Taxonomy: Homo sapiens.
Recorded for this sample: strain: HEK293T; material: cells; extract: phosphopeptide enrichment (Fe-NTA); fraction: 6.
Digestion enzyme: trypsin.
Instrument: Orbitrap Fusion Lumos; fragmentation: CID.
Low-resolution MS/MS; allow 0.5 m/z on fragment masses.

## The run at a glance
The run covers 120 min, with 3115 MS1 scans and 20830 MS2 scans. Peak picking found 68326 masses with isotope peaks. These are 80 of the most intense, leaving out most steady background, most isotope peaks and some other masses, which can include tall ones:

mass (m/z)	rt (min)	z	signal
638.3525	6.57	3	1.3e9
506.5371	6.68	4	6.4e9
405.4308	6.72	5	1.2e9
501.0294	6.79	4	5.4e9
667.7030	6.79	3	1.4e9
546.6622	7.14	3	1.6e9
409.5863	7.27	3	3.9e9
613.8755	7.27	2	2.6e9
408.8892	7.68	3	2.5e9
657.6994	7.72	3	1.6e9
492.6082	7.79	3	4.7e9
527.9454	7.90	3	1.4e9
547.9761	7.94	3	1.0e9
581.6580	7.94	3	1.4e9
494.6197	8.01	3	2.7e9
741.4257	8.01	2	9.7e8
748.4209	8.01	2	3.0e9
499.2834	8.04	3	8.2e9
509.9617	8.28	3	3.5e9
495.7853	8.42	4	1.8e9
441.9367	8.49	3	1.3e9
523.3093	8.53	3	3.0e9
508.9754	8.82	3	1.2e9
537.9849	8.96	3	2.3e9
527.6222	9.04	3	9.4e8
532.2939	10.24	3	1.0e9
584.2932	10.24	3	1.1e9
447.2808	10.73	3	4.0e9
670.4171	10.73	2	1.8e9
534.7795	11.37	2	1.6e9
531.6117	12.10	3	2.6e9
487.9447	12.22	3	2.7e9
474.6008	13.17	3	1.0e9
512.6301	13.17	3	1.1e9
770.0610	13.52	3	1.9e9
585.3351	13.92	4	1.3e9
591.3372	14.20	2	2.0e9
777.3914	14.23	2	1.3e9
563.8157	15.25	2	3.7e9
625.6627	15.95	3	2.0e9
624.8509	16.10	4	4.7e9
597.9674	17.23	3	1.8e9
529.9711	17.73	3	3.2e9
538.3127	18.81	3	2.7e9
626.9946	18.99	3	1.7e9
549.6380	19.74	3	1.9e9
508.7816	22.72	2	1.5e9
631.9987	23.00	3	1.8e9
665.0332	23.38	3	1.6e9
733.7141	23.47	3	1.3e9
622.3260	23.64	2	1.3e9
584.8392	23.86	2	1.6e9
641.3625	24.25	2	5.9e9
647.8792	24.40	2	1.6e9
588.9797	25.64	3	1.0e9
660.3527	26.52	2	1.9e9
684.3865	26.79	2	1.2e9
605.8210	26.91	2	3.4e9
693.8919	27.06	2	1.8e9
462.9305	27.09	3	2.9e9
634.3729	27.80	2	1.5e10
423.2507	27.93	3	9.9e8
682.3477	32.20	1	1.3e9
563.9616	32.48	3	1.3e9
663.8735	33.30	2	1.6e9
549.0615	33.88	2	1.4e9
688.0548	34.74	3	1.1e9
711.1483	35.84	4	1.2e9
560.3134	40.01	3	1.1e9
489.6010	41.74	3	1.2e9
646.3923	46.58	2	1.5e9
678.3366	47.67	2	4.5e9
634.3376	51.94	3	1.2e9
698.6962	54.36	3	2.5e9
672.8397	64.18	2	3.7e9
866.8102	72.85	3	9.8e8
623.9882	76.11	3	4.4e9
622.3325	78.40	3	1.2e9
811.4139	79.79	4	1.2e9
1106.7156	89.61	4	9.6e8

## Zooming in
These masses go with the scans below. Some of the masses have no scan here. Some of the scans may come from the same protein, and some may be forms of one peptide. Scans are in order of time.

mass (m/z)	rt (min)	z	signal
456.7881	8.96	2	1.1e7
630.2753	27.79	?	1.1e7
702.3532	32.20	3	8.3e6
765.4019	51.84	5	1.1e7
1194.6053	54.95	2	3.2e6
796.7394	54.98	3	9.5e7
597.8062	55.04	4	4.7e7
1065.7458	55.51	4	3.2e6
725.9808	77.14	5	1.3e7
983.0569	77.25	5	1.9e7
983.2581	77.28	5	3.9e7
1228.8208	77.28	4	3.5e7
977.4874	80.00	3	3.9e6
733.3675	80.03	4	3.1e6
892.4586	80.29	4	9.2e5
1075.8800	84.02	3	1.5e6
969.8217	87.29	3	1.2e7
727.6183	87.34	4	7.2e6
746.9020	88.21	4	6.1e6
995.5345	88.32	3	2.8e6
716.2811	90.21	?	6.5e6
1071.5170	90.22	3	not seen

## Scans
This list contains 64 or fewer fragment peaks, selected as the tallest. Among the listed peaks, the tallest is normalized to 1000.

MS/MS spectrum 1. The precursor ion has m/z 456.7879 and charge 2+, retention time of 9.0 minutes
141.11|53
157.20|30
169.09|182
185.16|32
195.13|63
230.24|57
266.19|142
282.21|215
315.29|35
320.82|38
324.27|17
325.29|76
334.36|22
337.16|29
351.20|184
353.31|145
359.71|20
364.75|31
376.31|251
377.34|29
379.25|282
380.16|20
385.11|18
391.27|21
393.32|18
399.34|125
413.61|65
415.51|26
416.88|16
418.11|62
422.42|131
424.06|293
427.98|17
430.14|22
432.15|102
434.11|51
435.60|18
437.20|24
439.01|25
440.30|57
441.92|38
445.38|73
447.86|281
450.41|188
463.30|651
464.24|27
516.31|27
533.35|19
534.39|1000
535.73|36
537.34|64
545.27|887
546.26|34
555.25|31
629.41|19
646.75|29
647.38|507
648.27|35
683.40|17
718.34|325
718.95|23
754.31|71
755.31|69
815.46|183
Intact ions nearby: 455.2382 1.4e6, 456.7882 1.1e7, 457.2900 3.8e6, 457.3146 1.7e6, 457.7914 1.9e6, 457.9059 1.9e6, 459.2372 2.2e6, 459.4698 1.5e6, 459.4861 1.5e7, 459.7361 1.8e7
Interpretation: no confident match

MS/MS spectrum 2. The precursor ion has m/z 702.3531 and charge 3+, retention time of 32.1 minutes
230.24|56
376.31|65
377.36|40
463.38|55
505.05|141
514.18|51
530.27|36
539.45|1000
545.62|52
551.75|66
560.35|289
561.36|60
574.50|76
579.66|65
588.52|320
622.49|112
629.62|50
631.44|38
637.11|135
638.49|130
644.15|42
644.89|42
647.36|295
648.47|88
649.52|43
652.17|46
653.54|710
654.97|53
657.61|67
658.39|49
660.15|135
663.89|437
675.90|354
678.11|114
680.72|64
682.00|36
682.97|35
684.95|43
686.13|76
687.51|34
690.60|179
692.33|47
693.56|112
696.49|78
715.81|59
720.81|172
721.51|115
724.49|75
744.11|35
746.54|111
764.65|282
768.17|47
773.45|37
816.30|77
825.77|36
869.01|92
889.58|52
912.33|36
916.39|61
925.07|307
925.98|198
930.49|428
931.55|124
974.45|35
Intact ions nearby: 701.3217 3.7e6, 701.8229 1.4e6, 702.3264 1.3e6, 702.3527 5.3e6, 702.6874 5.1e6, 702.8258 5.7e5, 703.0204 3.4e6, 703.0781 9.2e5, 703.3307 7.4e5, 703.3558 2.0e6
Interpretation: (+229.16)-FMEQSRS(+79.97)PSVSPSK(+229.16)
Chance of being right: 95%
Protein: Syndetin (VPS50, Q96JG6)
Fragment matches: 376.31 -> y1, 463.38 -> y2, 505.05 -> b6++, 539.45 -> b7-H3PO4++, 560.35 -> y3, 561.36 -> y3 iso1, 588.52 -> b7++, 631.44 -> b9-H3PO4++, 637.11 -> b8++ or b3, 647.36 -> y4, 648.47 -> y4 iso1, 720.81 -> b10-H2O++, 724.49 -> b11-H3PO4++, 746.54 -> y5, 930.49 -> y7, 931.55 -> y7 iso1

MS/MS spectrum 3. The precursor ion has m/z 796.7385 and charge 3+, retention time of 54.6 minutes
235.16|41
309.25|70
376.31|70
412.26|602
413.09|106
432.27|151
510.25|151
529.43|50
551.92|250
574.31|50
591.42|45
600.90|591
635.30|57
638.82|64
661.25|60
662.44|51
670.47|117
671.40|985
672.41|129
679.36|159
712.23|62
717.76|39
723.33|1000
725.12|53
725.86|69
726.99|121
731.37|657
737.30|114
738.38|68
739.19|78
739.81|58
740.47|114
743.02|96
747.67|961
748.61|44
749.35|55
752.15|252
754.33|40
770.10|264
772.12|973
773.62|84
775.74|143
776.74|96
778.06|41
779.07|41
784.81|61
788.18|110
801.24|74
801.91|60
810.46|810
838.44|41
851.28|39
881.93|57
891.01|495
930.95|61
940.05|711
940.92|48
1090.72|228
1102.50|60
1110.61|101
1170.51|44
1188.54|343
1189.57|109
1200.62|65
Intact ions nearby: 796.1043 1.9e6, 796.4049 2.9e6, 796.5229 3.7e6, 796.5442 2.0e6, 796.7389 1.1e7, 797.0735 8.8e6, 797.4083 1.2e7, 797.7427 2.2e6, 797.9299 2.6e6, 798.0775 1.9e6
Interpretation: (+229.16)-LS(+79.97)PPVASGGIPHQS(+79.97)PPTK(+229.16)
Chance of being right: 85%
Alternative assignments: (+229.16)-LSPPVAS(+79.97)GGIPHQS(+79.97)PPTK(+229.16) (10%)
Localization is not certain.
Protein: Msx2-interacting protein (SPEN, Q96T58)
Fragment matches (first sequence): 376.31 -> y1, 412.26 -> b2-H3PO4, 413.09 -> b2-H3PO4 iso1, 510.25 -> b2, 551.92 -> y8-H3PO4++, 574.31 -> y3, 600.90 -> y8++, 671.40 -> y4, 672.41 -> y4 iso1, 726.99 -> b13-H3PO4++, 740.47 -> y5-H3PO4, 775.74 -> b13++, 810.46 -> b14-H3PO4++, 838.44 -> y5, 891.01 -> y16-H3PO4++ or y15++, 940.05 -> y16++, 1090.72 -> b10-H3PO4, 1102.50 -> y8-H3PO4, 1188.54 -> b10, 1189.57 -> b10 iso1, 1200.62 -> y8

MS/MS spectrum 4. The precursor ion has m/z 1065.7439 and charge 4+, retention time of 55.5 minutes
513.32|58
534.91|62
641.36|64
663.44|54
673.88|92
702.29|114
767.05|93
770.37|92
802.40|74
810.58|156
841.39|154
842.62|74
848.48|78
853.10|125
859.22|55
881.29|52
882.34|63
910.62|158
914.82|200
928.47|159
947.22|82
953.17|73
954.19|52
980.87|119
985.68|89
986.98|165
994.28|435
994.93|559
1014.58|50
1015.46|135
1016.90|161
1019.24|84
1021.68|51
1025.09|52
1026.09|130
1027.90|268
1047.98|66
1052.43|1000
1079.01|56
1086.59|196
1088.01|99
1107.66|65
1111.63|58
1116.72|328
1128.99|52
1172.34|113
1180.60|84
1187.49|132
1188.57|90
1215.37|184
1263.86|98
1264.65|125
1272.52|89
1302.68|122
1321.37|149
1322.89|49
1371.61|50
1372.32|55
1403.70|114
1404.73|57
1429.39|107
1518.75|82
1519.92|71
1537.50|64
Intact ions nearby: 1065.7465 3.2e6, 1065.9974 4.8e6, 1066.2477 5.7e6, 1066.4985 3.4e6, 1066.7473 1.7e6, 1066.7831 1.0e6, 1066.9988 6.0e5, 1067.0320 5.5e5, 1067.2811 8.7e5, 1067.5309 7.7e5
Interpretation: (+229.16)-SPVQEASSATDTDTNS(+79.97)QEDPADTASVSSLSLSTGHTK(+229.16)
Chance of being right: 75%
Alternative assignments: (+229.16)-SPVQEASSATDTDT(+79.97)NSQEDPADTASVSSLSLSTGHTK(+229.16) (25%)
Localization is not certain.
Protein: Protein FAM91A1 (FAM91A1, Q658Y4)
Fragment matches (first sequence): 513.32 -> b3, 641.36 -> b4, 663.44 -> y18+++, 673.88 -> y11++, 767.05 -> y13++, 770.37 -> b5, 802.40 -> y14++, 810.58 -> b14++ or y22-H3PO4+++, 841.39 -> b6, 853.10 -> y15++, 881.29 -> y23+++, 910.62 -> y16++ or b7-H2O, 914.82 -> y24+++, 928.47 -> b7, 953.17 -> y25+++, 985.68 -> y18-H2O++, 986.98 -> y26+++, 994.93 -> y18++, 1015.46 -> b8, 1052.43 -> y19++, 1086.59 -> b9, 1088.01 -> b19-H3PO4++, 1111.63 -> y30+++, 1116.72 -> y20++, 1180.60 -> y21++, 1187.49 -> b10, 1188.57 -> b10 iso1, 1215.37 -> y22-H3PO4++, 1263.86 -> y22++, 1302.68 -> b11, 1321.37 -> y23++, 1322.89 -> y24-H3PO4++, 1371.61 -> y24++, 1403.70 -> b12, 1404.73 -> b12 iso1, 1429.39 -> y25++, 1518.75 -> b13, 1519.92 -> b13 iso1

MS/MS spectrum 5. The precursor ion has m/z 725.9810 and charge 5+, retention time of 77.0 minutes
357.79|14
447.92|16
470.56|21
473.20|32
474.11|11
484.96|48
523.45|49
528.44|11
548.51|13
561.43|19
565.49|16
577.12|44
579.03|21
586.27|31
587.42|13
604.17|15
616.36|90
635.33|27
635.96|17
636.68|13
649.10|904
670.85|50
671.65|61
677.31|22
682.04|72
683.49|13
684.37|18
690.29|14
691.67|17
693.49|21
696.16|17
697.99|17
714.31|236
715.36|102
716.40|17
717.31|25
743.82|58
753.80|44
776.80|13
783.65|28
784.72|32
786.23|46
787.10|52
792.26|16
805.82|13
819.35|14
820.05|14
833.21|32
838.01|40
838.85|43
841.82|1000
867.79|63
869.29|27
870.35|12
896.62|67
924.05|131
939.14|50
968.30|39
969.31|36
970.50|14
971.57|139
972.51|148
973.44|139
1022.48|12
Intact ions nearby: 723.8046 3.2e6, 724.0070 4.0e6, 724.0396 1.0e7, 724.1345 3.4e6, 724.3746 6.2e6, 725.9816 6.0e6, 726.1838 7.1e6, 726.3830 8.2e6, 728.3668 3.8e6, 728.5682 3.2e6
Interpretation: (+229.16)-ENLQPQSSGVQGQVPIS(+79.97)PEPLQRPEMLK(+229.16) with an M+1 precursor
Chance of being right: 80%
Alternative assignments: (+229.16)-EN(+0.98)LQPQSSGVQGQVPIS(+79.97)PEPLQRPEMLK(+229.16) (5%)
Deamidation and a 13C precursor both add about 1 Da.
Protein: CUE domain-containing protein 2 (CUEDC2, Q9H467)
Fragment matches (first sequence): 473.20 -> b2, 474.11 -> b2 iso1, 586.27 -> b3, 587.42 -> b3 iso1, 616.36 -> y14-H3PO4+++, 649.10 -> y14+++ or y15-H3PO4+++, 714.31 -> b4, 715.36 -> b4 iso1, 841.82 -> b14++, 971.57 -> y24+++, 972.51 -> y14++

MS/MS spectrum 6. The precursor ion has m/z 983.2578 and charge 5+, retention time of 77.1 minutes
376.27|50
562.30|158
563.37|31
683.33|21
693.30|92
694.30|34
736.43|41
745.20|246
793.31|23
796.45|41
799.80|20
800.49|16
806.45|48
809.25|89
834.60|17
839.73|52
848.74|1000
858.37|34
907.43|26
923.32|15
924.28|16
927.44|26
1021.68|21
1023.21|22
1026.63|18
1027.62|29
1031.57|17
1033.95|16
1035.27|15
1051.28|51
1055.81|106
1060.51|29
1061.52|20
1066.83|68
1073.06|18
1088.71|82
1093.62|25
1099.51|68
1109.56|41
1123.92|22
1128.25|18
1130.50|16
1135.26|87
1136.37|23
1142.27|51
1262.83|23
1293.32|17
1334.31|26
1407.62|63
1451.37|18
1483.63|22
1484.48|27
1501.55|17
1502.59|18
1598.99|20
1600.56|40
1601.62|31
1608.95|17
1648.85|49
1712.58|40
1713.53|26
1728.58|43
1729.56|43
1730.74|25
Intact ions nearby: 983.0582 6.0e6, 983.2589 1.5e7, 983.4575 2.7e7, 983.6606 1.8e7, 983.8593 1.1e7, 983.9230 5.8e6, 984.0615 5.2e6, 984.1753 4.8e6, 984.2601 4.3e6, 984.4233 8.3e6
Interpretation: (+229.16)-YGTELNQGDMK(+229.16)PPS(+79.97)YDSDEGNETEVQPQQNSQLMWK(+229.16) with an M+1 precursor
Chance of being right: 30%
Alternative assignments: (+229.16)-YGTELNQGDMK(+229.16)PPSYDS(+79.97)DEGNETEVQPQQNSQLMWK(+229.16) with an M+1 precursor (25%); (+229.16)-YGTELNQGDMK(+229.16)PPSYDS(+79.97)DEGNETEVQPQQN(+0.98)SQLMWK(+229.16) (5%); (+229.16)-YGTELNQGDMK(+229.16)PPSY(+79.97)DSDEGNETEVQPQQNSQLMWK(+229.16) with an M+1 precursor (5%); none of these (35%)
Protein: Striatin (STRN, O43815), if the peptide is right
Fragment matches (first sequence): 376.27 -> y1, 562.30 -> y2, 563.37 -> y2 iso1, 693.30 -> y3, 694.30 -> y3 iso1, 745.20 -> y10++, 793.31 -> b5, 806.45 -> y4, 809.25 -> y11++, 848.74 -> b11++, 858.37 -> y12++, 907.43 -> b6, 1483.63 -> b22++

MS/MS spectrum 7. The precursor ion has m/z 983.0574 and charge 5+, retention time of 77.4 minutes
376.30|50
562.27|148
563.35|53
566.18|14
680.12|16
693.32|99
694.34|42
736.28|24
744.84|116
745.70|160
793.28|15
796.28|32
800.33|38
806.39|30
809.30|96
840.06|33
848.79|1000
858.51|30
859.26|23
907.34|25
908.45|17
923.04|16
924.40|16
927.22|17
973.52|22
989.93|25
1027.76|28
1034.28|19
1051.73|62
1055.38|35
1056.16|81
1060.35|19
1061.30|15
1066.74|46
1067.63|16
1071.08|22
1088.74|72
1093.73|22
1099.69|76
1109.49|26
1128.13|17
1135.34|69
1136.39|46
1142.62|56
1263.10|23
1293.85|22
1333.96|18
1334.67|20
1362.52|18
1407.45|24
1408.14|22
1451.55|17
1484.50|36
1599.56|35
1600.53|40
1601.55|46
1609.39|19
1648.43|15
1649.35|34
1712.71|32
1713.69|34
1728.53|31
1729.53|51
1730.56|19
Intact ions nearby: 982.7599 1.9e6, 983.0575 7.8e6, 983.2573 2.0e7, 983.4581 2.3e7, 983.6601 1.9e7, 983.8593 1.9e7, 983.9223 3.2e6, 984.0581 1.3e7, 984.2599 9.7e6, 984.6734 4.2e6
Interpretation: (+229.16)-YGTELNQGDMK(+229.16)PPSYDS(+79.97)DEGNETEVQPQQNSQLMWK(+229.16)
Chance of being right: 40%
Alternative assignments: (+229.16)-YGTELNQGDMK(+229.16)PPS(+79.97)YDSDEGNETEVQPQQNSQLMWK(+229.16) (20%); (+229.16)-YGTELNQGDMK(+229.16)PPSYDSDEGNET(+79.97)EVQPQQNSQLMWK(+229.16) (15%); (+229.16)-YGTELNQGDMK(+229.16)PPSY(+79.97)DSDEGNETEVQPQQNSQLMWK(+229.16) (10%)
Localization is not certain.
Protein: Striatin (STRN, O43815)
Fragment matches (first sequence): 376.30 -> y1, 562.27 -> y2, 563.35 -> y2 iso1, 693.32 -> y3, 694.34 -> y3 iso1, 744.84 -> y10++, 806.39 -> y4, 809.30 -> y11++, 848.79 -> b11++, 858.51 -> y12++, 907.34 -> b6, 908.45 -> b6 iso1, 973.52 -> y14++

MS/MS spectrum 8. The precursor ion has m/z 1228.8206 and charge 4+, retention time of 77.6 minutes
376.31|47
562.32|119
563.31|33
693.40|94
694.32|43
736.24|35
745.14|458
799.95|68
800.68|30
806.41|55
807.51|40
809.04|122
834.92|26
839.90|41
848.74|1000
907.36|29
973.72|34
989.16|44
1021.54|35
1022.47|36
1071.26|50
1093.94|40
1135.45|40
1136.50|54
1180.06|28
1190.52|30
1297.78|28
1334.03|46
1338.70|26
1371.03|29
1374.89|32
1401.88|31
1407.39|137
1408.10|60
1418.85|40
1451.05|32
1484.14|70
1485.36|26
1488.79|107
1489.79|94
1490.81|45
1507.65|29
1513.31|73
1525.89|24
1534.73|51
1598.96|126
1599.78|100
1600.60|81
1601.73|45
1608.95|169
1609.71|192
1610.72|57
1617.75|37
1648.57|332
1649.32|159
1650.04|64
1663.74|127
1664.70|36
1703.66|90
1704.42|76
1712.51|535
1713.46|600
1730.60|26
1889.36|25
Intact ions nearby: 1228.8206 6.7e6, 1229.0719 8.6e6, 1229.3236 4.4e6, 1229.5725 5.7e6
Interpretation: (+229.16)-YGTELNQGDMK(+229.16)PPSYDS(+79.97)DEGN(+0.98)ETEVQPQQNSQLMWK(+229.16)
Chance of being right: 40%
Alternative assignments: (+229.16)-YGTELN(+0.98)QGDMK(+229.16)PPSYDS(+79.97)DEGNETEVQPQQNSQLMWK(+229.16) (20%); (+229.16)-YGTELNQ(+0.98)GDMK(+229.16)PPSYDS(+79.97)DEGNETEVQPQQNSQLMWK(+229.16) (20%); (+229.16)-YGTELNQGDMK(+229.16)PPSYDS(+79.97)DEGNETEVQPQQNSQLMWK(+229.16) with an M+1 precursor (5%); none of these (15%)
Deamidation and a 13C precursor both add about 1 Da.
Protein: Striatin (STRN, O43815), if the peptide is right
Fragment matches (first sequence): 376.31 -> y1, 562.32 -> y2, 563.31 -> y2 iso1, 693.40 -> y3, 694.32 -> y3 iso1, 745.14 -> y10++, 806.41 -> y4, 809.04 -> y11++, 848.74 -> b11++, 907.36 -> b6, 973.72 -> y14++, 989.16 -> b14++, 1021.54 -> y6, 1135.45 -> y7, 1190.52 -> b9-NH3, 1338.70 -> b10, 1371.03 -> b21-H3PO4++, 1484.14 -> b22++, 1488.79 -> y10, 1489.79 -> y10 iso1, 1534.73 -> b23++, 1598.96 -> y11-H2O or b24++, 1608.95 -> y25++, 1648.57 -> b25++, 1663.74 -> b26-H3PO4++, 1703.66 -> b26-H2O++, 1712.51 -> b27-H3PO4++ or b26++, 1889.36 -> b29++

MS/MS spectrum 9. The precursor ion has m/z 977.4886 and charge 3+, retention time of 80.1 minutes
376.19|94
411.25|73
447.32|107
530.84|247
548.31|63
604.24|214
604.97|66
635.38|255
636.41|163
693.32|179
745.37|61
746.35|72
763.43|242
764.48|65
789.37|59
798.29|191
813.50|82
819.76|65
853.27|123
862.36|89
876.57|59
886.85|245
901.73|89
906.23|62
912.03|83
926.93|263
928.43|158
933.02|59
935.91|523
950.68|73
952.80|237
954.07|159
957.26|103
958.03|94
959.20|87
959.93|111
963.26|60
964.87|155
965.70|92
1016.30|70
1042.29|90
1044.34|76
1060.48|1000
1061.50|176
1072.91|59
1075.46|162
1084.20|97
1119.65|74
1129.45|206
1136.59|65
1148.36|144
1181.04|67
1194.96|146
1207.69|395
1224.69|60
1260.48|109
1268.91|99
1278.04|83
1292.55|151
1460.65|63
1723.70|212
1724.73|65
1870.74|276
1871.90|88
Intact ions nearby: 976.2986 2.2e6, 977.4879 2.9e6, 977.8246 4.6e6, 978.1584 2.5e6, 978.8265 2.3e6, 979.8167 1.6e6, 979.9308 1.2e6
Interpretation: (+229.16)-T(+79.97)PQGPPEIYSDTQFPSLQSTAK(+229.16)
Chance of being right: 99%
Protein: Protein CDV3 homolog (CDV3, Q9UKY7)
Fragment matches: 376.19 -> y1, 411.25 -> b1, 447.32 -> y2, 530.84 -> y8++, 548.31 -> y3, 604.24 -> y9++, 635.38 -> y4, 693.32 -> b4, 745.37 -> y5-H2O, 746.35 -> y5-NH3, 763.43 -> y5, 764.48 -> y5 iso1, 798.29 -> b12++, 813.50 -> b13-H3PO4++, 819.76 -> y13++, 853.27 -> b13-H2O++, 862.36 -> b13++, 876.57 -> y6, 886.85 -> b14-H3PO4++, 901.73 -> y14++, 926.93 -> b14-H2O++, 935.91 -> b14++, 1016.30 -> b7, 1060.48 -> y8, 1061.50 -> y8 iso1, 1075.46 -> b17-H2O++, 1119.65 -> y18++, 1129.45 -> b8, 1148.36 -> y19++ or b18++, 1207.69 -> y9, 1260.48 -> y21++, 1278.04 -> b21++, 1292.55 -> b9, 1723.70 -> b13, 1724.73 -> b13 iso1, 1870.74 -> b14, 1871.90 -> b14 iso1

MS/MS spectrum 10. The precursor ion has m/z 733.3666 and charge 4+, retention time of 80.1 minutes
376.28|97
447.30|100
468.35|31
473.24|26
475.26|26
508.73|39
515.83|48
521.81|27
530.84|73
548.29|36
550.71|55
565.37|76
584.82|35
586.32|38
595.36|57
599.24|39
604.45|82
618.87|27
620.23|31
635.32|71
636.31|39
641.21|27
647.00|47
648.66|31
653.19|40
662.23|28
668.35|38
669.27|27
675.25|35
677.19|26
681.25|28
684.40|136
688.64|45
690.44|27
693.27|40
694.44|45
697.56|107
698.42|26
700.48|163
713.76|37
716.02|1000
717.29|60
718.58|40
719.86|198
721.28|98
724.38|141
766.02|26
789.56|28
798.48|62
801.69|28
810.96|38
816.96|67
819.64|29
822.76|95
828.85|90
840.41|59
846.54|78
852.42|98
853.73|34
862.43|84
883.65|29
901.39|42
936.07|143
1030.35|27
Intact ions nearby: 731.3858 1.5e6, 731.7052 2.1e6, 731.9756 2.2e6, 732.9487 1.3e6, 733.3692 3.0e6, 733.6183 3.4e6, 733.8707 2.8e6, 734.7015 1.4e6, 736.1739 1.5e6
Same neutral mass as scan 9, at another charge and at about the same time. Recurring here: that scan's b4, b13++, b14++, y1, y2, y3, y4 and y9++.
Interpretation: (+229.16)-T(+79.97)PQGPPEIYSDTQFPSLQSTAK(+229.16)
Chance of being right: 99%
Protein: Protein CDV3 homolog (CDV3, Q9UKY7)
Fragment matches: 376.28 -> y1, 447.30 -> y2, 548.29 -> y3, 595.36 -> b4-H3PO4, 604.45 -> y9++, 635.32 -> y4, 693.27 -> b4, 862.43 -> b13++, 936.07 -> b14++

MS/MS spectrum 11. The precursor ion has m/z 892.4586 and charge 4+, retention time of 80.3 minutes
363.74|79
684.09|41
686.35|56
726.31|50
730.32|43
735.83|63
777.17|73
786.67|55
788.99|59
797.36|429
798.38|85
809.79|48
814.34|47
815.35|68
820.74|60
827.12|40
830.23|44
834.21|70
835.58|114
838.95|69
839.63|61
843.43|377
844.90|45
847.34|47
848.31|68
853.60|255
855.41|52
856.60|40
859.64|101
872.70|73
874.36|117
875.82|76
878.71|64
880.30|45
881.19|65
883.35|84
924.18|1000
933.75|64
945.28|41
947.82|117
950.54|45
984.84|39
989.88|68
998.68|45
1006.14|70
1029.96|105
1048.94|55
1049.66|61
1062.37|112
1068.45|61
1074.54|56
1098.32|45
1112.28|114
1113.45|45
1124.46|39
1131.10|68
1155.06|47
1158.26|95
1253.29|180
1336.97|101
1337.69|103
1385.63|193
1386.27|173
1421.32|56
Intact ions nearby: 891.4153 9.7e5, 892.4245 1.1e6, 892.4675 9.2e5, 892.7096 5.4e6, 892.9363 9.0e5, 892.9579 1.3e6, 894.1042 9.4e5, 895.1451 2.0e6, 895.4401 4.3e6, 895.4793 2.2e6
Interpretation: (+229.16)-TAPVQAPPAPVIVTET(+79.97)PEPAMTSGVYRPPGAR
Chance of being right: 75%
Alternative assignments: (+229.16)-TAPVQAPPAPVIVTETPEPAMTSGVY(+79.97)RPPGAR (5%); none of these (20%)
Localization is not certain.
Protein: Protein CDV3 homolog (CDV3, Q9UKY7)
Fragment matches (first sequence): 726.31 -> b5, 797.36 -> b6, 798.38 -> b6 iso1, 843.43 -> y16++, 853.60 -> y24-H2O+++, 859.64 -> y24+++, 924.18 -> y26+++, 947.82 -> y27+++, 998.68 -> y18++, 1048.94 -> y19++, 1062.37 -> b9, 1253.29 -> y23++, 1336.97 -> y26-H3PO4++ or y25++, 1385.63 -> y26++, 1421.32 -> y27++

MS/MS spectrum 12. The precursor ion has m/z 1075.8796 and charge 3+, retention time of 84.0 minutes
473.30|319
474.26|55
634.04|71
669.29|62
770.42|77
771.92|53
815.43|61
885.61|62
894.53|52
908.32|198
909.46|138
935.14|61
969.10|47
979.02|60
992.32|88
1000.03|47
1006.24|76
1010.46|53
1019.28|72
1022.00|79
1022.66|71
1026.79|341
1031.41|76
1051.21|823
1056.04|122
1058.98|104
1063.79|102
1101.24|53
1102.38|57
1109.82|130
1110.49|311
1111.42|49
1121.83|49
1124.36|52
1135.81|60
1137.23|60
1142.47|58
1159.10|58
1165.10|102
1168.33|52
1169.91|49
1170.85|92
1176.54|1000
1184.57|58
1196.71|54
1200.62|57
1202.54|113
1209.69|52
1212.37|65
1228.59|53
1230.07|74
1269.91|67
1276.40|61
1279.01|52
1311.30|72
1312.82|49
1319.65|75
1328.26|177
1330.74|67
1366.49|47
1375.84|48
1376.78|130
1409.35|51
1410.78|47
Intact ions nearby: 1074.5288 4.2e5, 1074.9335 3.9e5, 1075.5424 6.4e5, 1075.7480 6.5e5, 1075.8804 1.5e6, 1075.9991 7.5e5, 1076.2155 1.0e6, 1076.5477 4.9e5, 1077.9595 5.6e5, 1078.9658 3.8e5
Interpretation: no reliable match

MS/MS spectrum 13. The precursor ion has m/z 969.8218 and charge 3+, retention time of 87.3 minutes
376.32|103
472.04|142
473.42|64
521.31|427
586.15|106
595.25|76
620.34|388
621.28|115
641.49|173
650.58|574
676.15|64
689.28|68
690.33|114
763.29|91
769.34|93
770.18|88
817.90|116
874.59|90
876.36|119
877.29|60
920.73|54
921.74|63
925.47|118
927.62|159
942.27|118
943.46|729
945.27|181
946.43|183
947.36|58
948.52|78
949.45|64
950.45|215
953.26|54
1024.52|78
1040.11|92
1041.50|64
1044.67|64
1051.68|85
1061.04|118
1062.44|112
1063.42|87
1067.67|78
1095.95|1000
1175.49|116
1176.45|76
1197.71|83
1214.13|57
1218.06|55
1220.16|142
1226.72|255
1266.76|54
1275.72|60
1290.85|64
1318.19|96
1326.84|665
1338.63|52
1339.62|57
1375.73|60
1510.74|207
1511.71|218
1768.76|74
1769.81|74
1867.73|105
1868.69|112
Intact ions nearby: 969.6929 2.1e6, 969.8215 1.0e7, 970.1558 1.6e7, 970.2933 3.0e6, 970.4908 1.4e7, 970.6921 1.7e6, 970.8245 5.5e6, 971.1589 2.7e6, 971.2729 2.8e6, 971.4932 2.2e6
Interpretation: (+229.16)-EGPYSISVLYGDEEVPRS(+79.97)PFK(+229.16)
Chance of being right: 99%
Protein: Filamin-A (FLNA, P21333)
Fragment matches: 376.32 -> y1, 620.34 -> y3, 621.28 -> y3 iso1, 650.58 -> y9-H3PO4++, 676.15 -> b4, 763.29 -> b5, 769.34 -> y4-H2O, 817.90 -> y12-H3PO4++ or y20-H3PO4+++, 874.59 -> y13-H3PO4++, 876.36 -> b6, 877.29 -> b6 iso1, 925.47 -> b15-H2O++ or y5-H2O, 943.46 -> y5, 946.43 -> b7-NH3, 947.36 -> b7-NH3 iso1, 1024.52 -> y16-H3PO4++, 1041.50 -> y7-H3PO4, 1061.04 -> b17++, 1062.44 -> b8, 1063.42 -> b8 iso1, 1067.67 -> y17-H3PO4++, 1095.95 -> b18-H3PO4++, 1175.49 -> b9, 1176.45 -> b9 iso1, 1197.71 -> y19-H3PO4++, 1218.06 -> b20-H3PO4++, 1338.63 -> b10, 1510.74 -> b12, 1511.71 -> b12 iso1, 1768.76 -> b14, 1769.81 -> b14 iso1, 1867.73 -> b15, 1868.69 -> b15 iso1

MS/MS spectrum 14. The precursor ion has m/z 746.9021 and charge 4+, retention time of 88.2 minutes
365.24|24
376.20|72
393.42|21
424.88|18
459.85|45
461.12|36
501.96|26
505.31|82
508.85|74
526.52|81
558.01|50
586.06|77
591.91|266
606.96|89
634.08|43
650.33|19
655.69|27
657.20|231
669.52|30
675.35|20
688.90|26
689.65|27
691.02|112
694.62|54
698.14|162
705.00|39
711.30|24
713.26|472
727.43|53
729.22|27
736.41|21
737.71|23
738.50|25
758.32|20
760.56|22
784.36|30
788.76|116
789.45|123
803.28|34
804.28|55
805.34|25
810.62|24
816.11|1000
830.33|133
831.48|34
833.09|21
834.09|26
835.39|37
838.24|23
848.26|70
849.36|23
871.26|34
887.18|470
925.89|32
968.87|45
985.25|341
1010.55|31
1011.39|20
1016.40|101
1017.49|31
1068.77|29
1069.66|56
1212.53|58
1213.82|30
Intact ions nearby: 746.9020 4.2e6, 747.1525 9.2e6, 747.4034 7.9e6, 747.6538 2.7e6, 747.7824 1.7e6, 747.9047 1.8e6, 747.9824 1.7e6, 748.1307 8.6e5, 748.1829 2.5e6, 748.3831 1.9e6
Interpretation: (+229.16)-AAPT(+79.97)PTPAPVPVPVPLPAPAPAPHGEAR
Chance of being right: 85%
Alternative assignments: none of these (15%)
Protein: Msx2-interacting protein (SPEN, Q96T58)
Fragment matches: 526.52 -> y16+++, 591.91 -> y18+++, 606.96 -> b10++, 650.33 -> b4, 657.20 -> y20+++, 691.02 -> y14++, 713.26 -> y22+++, 788.76 -> y16++, 830.33 -> b6-H2O, 831.48 -> b6-H2O iso1, 848.26 -> b6, 849.36 -> b6 iso1, 887.18 -> y18++, 985.25 -> y20++, 1016.40 -> b8, 1017.49 -> b8 iso1, 1212.53 -> b10

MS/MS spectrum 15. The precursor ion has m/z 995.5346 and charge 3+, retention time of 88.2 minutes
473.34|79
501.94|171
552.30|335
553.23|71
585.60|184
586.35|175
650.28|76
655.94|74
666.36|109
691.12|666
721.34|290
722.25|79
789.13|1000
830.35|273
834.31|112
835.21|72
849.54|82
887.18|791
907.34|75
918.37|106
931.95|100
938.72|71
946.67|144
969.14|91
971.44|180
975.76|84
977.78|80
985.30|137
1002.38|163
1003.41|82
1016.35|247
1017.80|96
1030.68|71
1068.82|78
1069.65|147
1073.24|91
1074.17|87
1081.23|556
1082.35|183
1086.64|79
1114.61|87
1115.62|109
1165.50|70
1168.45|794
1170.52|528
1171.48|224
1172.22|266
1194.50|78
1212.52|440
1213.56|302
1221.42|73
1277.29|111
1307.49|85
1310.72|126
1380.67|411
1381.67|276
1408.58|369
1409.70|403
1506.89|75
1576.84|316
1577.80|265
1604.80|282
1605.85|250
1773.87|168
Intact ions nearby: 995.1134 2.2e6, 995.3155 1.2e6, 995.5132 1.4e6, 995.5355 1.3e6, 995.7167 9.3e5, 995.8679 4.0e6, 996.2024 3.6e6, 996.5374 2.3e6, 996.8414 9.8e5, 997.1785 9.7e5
Same neutral mass as scan 14, in a different charge state and at about the same time. The peaks in common include that scan's b4, b8, b10, y14++, y16++, y18++ and y20++.
Interpretation: (+229.16)-AAPT(+79.97)PTPAPVPVPVPLPAPAPAPHGEAR
Chance of being right: 80%
Alternative assignments: (+229.16)-AAPTPT(+79.97)PAPVPVPVPLPAPAPAPHGEAR (5%)
Localization is not certain.
Protein: Msx2-interacting protein (SPEN, Q96T58)
Fragment matches (first sequence): 473.34 -> b7++, 501.94 -> y10++, 552.30 -> b4-H3PO4, 553.23 -> b4-H3PO4 iso1, 650.28 -> b4, 666.36 -> y6, 691.12 -> y14++, 789.13 -> y16++, 830.35 -> b6-H2O, 834.31 -> y8, 835.21 -> y8 iso1, 887.18 -> y18++, 907.34 -> b17-H3PO4++, 918.37 -> b8-H3PO4, 985.30 -> y20++, 1002.38 -> y10, 1003.41 -> y10 iso1, 1016.35 -> b8, 1114.61 -> b10-H3PO4, 1115.62 -> b21-H2O++, 1168.45 -> y24++, 1170.52 -> y12, 1171.48 -> y12 iso1, 1194.50 -> b10-H2O, 1212.52 -> b10, 1213.56 -> b10 iso1, 1277.29 -> b24++, 1307.49 -> y26++, 1310.72 -> b12-H3PO4, 1380.67 -> y14, 1381.67 -> y14 iso1, 1408.58 -> b12, 1409.70 -> b12 iso1, 1506.89 -> b14-H3PO4, 1576.84 -> y16, 1577.80 -> y16 iso1, 1604.80 -> b14, 1605.85 -> b14 iso1

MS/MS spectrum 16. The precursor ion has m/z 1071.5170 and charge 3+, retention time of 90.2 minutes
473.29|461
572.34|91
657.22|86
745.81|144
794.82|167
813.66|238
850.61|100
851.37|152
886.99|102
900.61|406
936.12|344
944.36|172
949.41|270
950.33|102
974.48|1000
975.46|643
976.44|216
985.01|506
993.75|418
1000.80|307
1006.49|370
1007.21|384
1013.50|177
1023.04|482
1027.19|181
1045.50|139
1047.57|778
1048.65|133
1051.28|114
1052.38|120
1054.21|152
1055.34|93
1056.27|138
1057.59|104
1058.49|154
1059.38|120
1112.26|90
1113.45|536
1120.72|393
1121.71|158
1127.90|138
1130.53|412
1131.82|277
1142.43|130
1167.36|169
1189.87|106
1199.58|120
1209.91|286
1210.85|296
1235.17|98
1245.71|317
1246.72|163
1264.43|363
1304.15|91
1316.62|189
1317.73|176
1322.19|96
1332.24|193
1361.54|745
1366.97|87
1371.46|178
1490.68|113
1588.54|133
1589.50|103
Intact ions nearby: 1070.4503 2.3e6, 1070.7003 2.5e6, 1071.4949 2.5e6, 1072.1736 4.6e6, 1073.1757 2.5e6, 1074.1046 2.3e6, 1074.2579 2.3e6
Interpretation: no peptide assigned

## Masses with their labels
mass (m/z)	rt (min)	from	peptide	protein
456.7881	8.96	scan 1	no label	-
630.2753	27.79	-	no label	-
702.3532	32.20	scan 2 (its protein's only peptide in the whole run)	(+229.16)-FMEQSRS(+79.97)PSVSPSK(+229.16)	VPS50 (rests on one peptide)
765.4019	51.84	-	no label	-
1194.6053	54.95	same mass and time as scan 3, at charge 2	(+229.16)-LS(+79.97)PPVASGGIPHQS(+79.97)PPTK(+229.16) (site uncertain)	SPEN
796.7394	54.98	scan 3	(+229.16)-LS(+79.97)PPVASGGIPHQS(+79.97)PPTK(+229.16) (site uncertain)	SPEN
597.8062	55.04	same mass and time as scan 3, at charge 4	(+229.16)-LS(+79.97)PPVASGGIPHQS(+79.97)PPTK(+229.16) (site uncertain)	SPEN
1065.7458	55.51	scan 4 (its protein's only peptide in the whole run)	(+229.16)-SPVQEASSATDTDTNS(+79.97)QEDPADTASVSSLSLSTGHTK(+229.16) (site uncertain)	FAM91A1 (rests on one peptide)
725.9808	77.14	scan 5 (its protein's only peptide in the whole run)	(+229.16)-ENLQPQSSGVQGQVPIS(+79.97)PEPLQRPEMLK(+229.16) with an M+1 precursor (uncertain)	CUEDC2 (rests on one peptide)
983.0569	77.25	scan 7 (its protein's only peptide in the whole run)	(+229.16)-YGTELNQGDMK(+229.16)PPSYDS(+79.97)DEGNETEVQPQQNSQLMWK(+229.16) (site uncertain)	STRN (rests on one peptide)
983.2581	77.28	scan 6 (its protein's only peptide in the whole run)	(+229.16)-YGTELNQGDMK(+229.16)PPS(+79.97)YDSDEGNETEVQPQQNSQLMWK(+229.16) with an M+1 precursor (only a guess)	STRN, if the peptide is right (rests on one peptide)
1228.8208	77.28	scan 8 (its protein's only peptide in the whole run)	(+229.16)-YGTELNQGDMK(+229.16)PPSYDS(+79.97)DEGN(+0.98)ETEVQPQQNSQLMWK(+229.16) (only a guess)	STRN, if the peptide is right (rests on one peptide)
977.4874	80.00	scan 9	(+229.16)-T(+79.97)PQGPPEIYSDTQFPSLQSTAK(+229.16)	CDV3
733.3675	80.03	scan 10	(+229.16)-T(+79.97)PQGPPEIYSDTQFPSLQSTAK(+229.16)	CDV3
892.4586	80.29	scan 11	(+229.16)-TAPVQAPPAPVIVTET(+79.97)PEPAMTSGVYRPPGAR (site uncertain)	CDV3
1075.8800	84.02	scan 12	no label	-
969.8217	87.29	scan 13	(+229.16)-EGPYSISVLYGDEEVPRS(+79.97)PFK(+229.16)	FLNA
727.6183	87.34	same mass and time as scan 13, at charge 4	(+229.16)-EGPYSISVLYGDEEVPRS(+79.97)PFK(+229.16)	FLNA
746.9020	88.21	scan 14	(+229.16)-AAPT(+79.97)PTPAPVPVPVPLPAPAPAPHGEAR	SPEN
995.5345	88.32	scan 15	(+229.16)-AAPT(+79.97)PTPAPVPVPVPLPAPAPAPHGEAR (site uncertain)	SPEN
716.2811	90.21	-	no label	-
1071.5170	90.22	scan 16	no label	-

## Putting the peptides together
- Scans 3, 14 and 15: 2 peptides of Msx2-interacting protein (SPEN, Q96T58). These scans cover residues 2480-2497 and 3241-3268 of its 3664 residues.
- Scans 9, 10 and 11: 2 peptides of Protein CDV3 homolog (CDV3, Q9UKY7). These scans cover residues 144-175 and 182-203 of its 258 residues.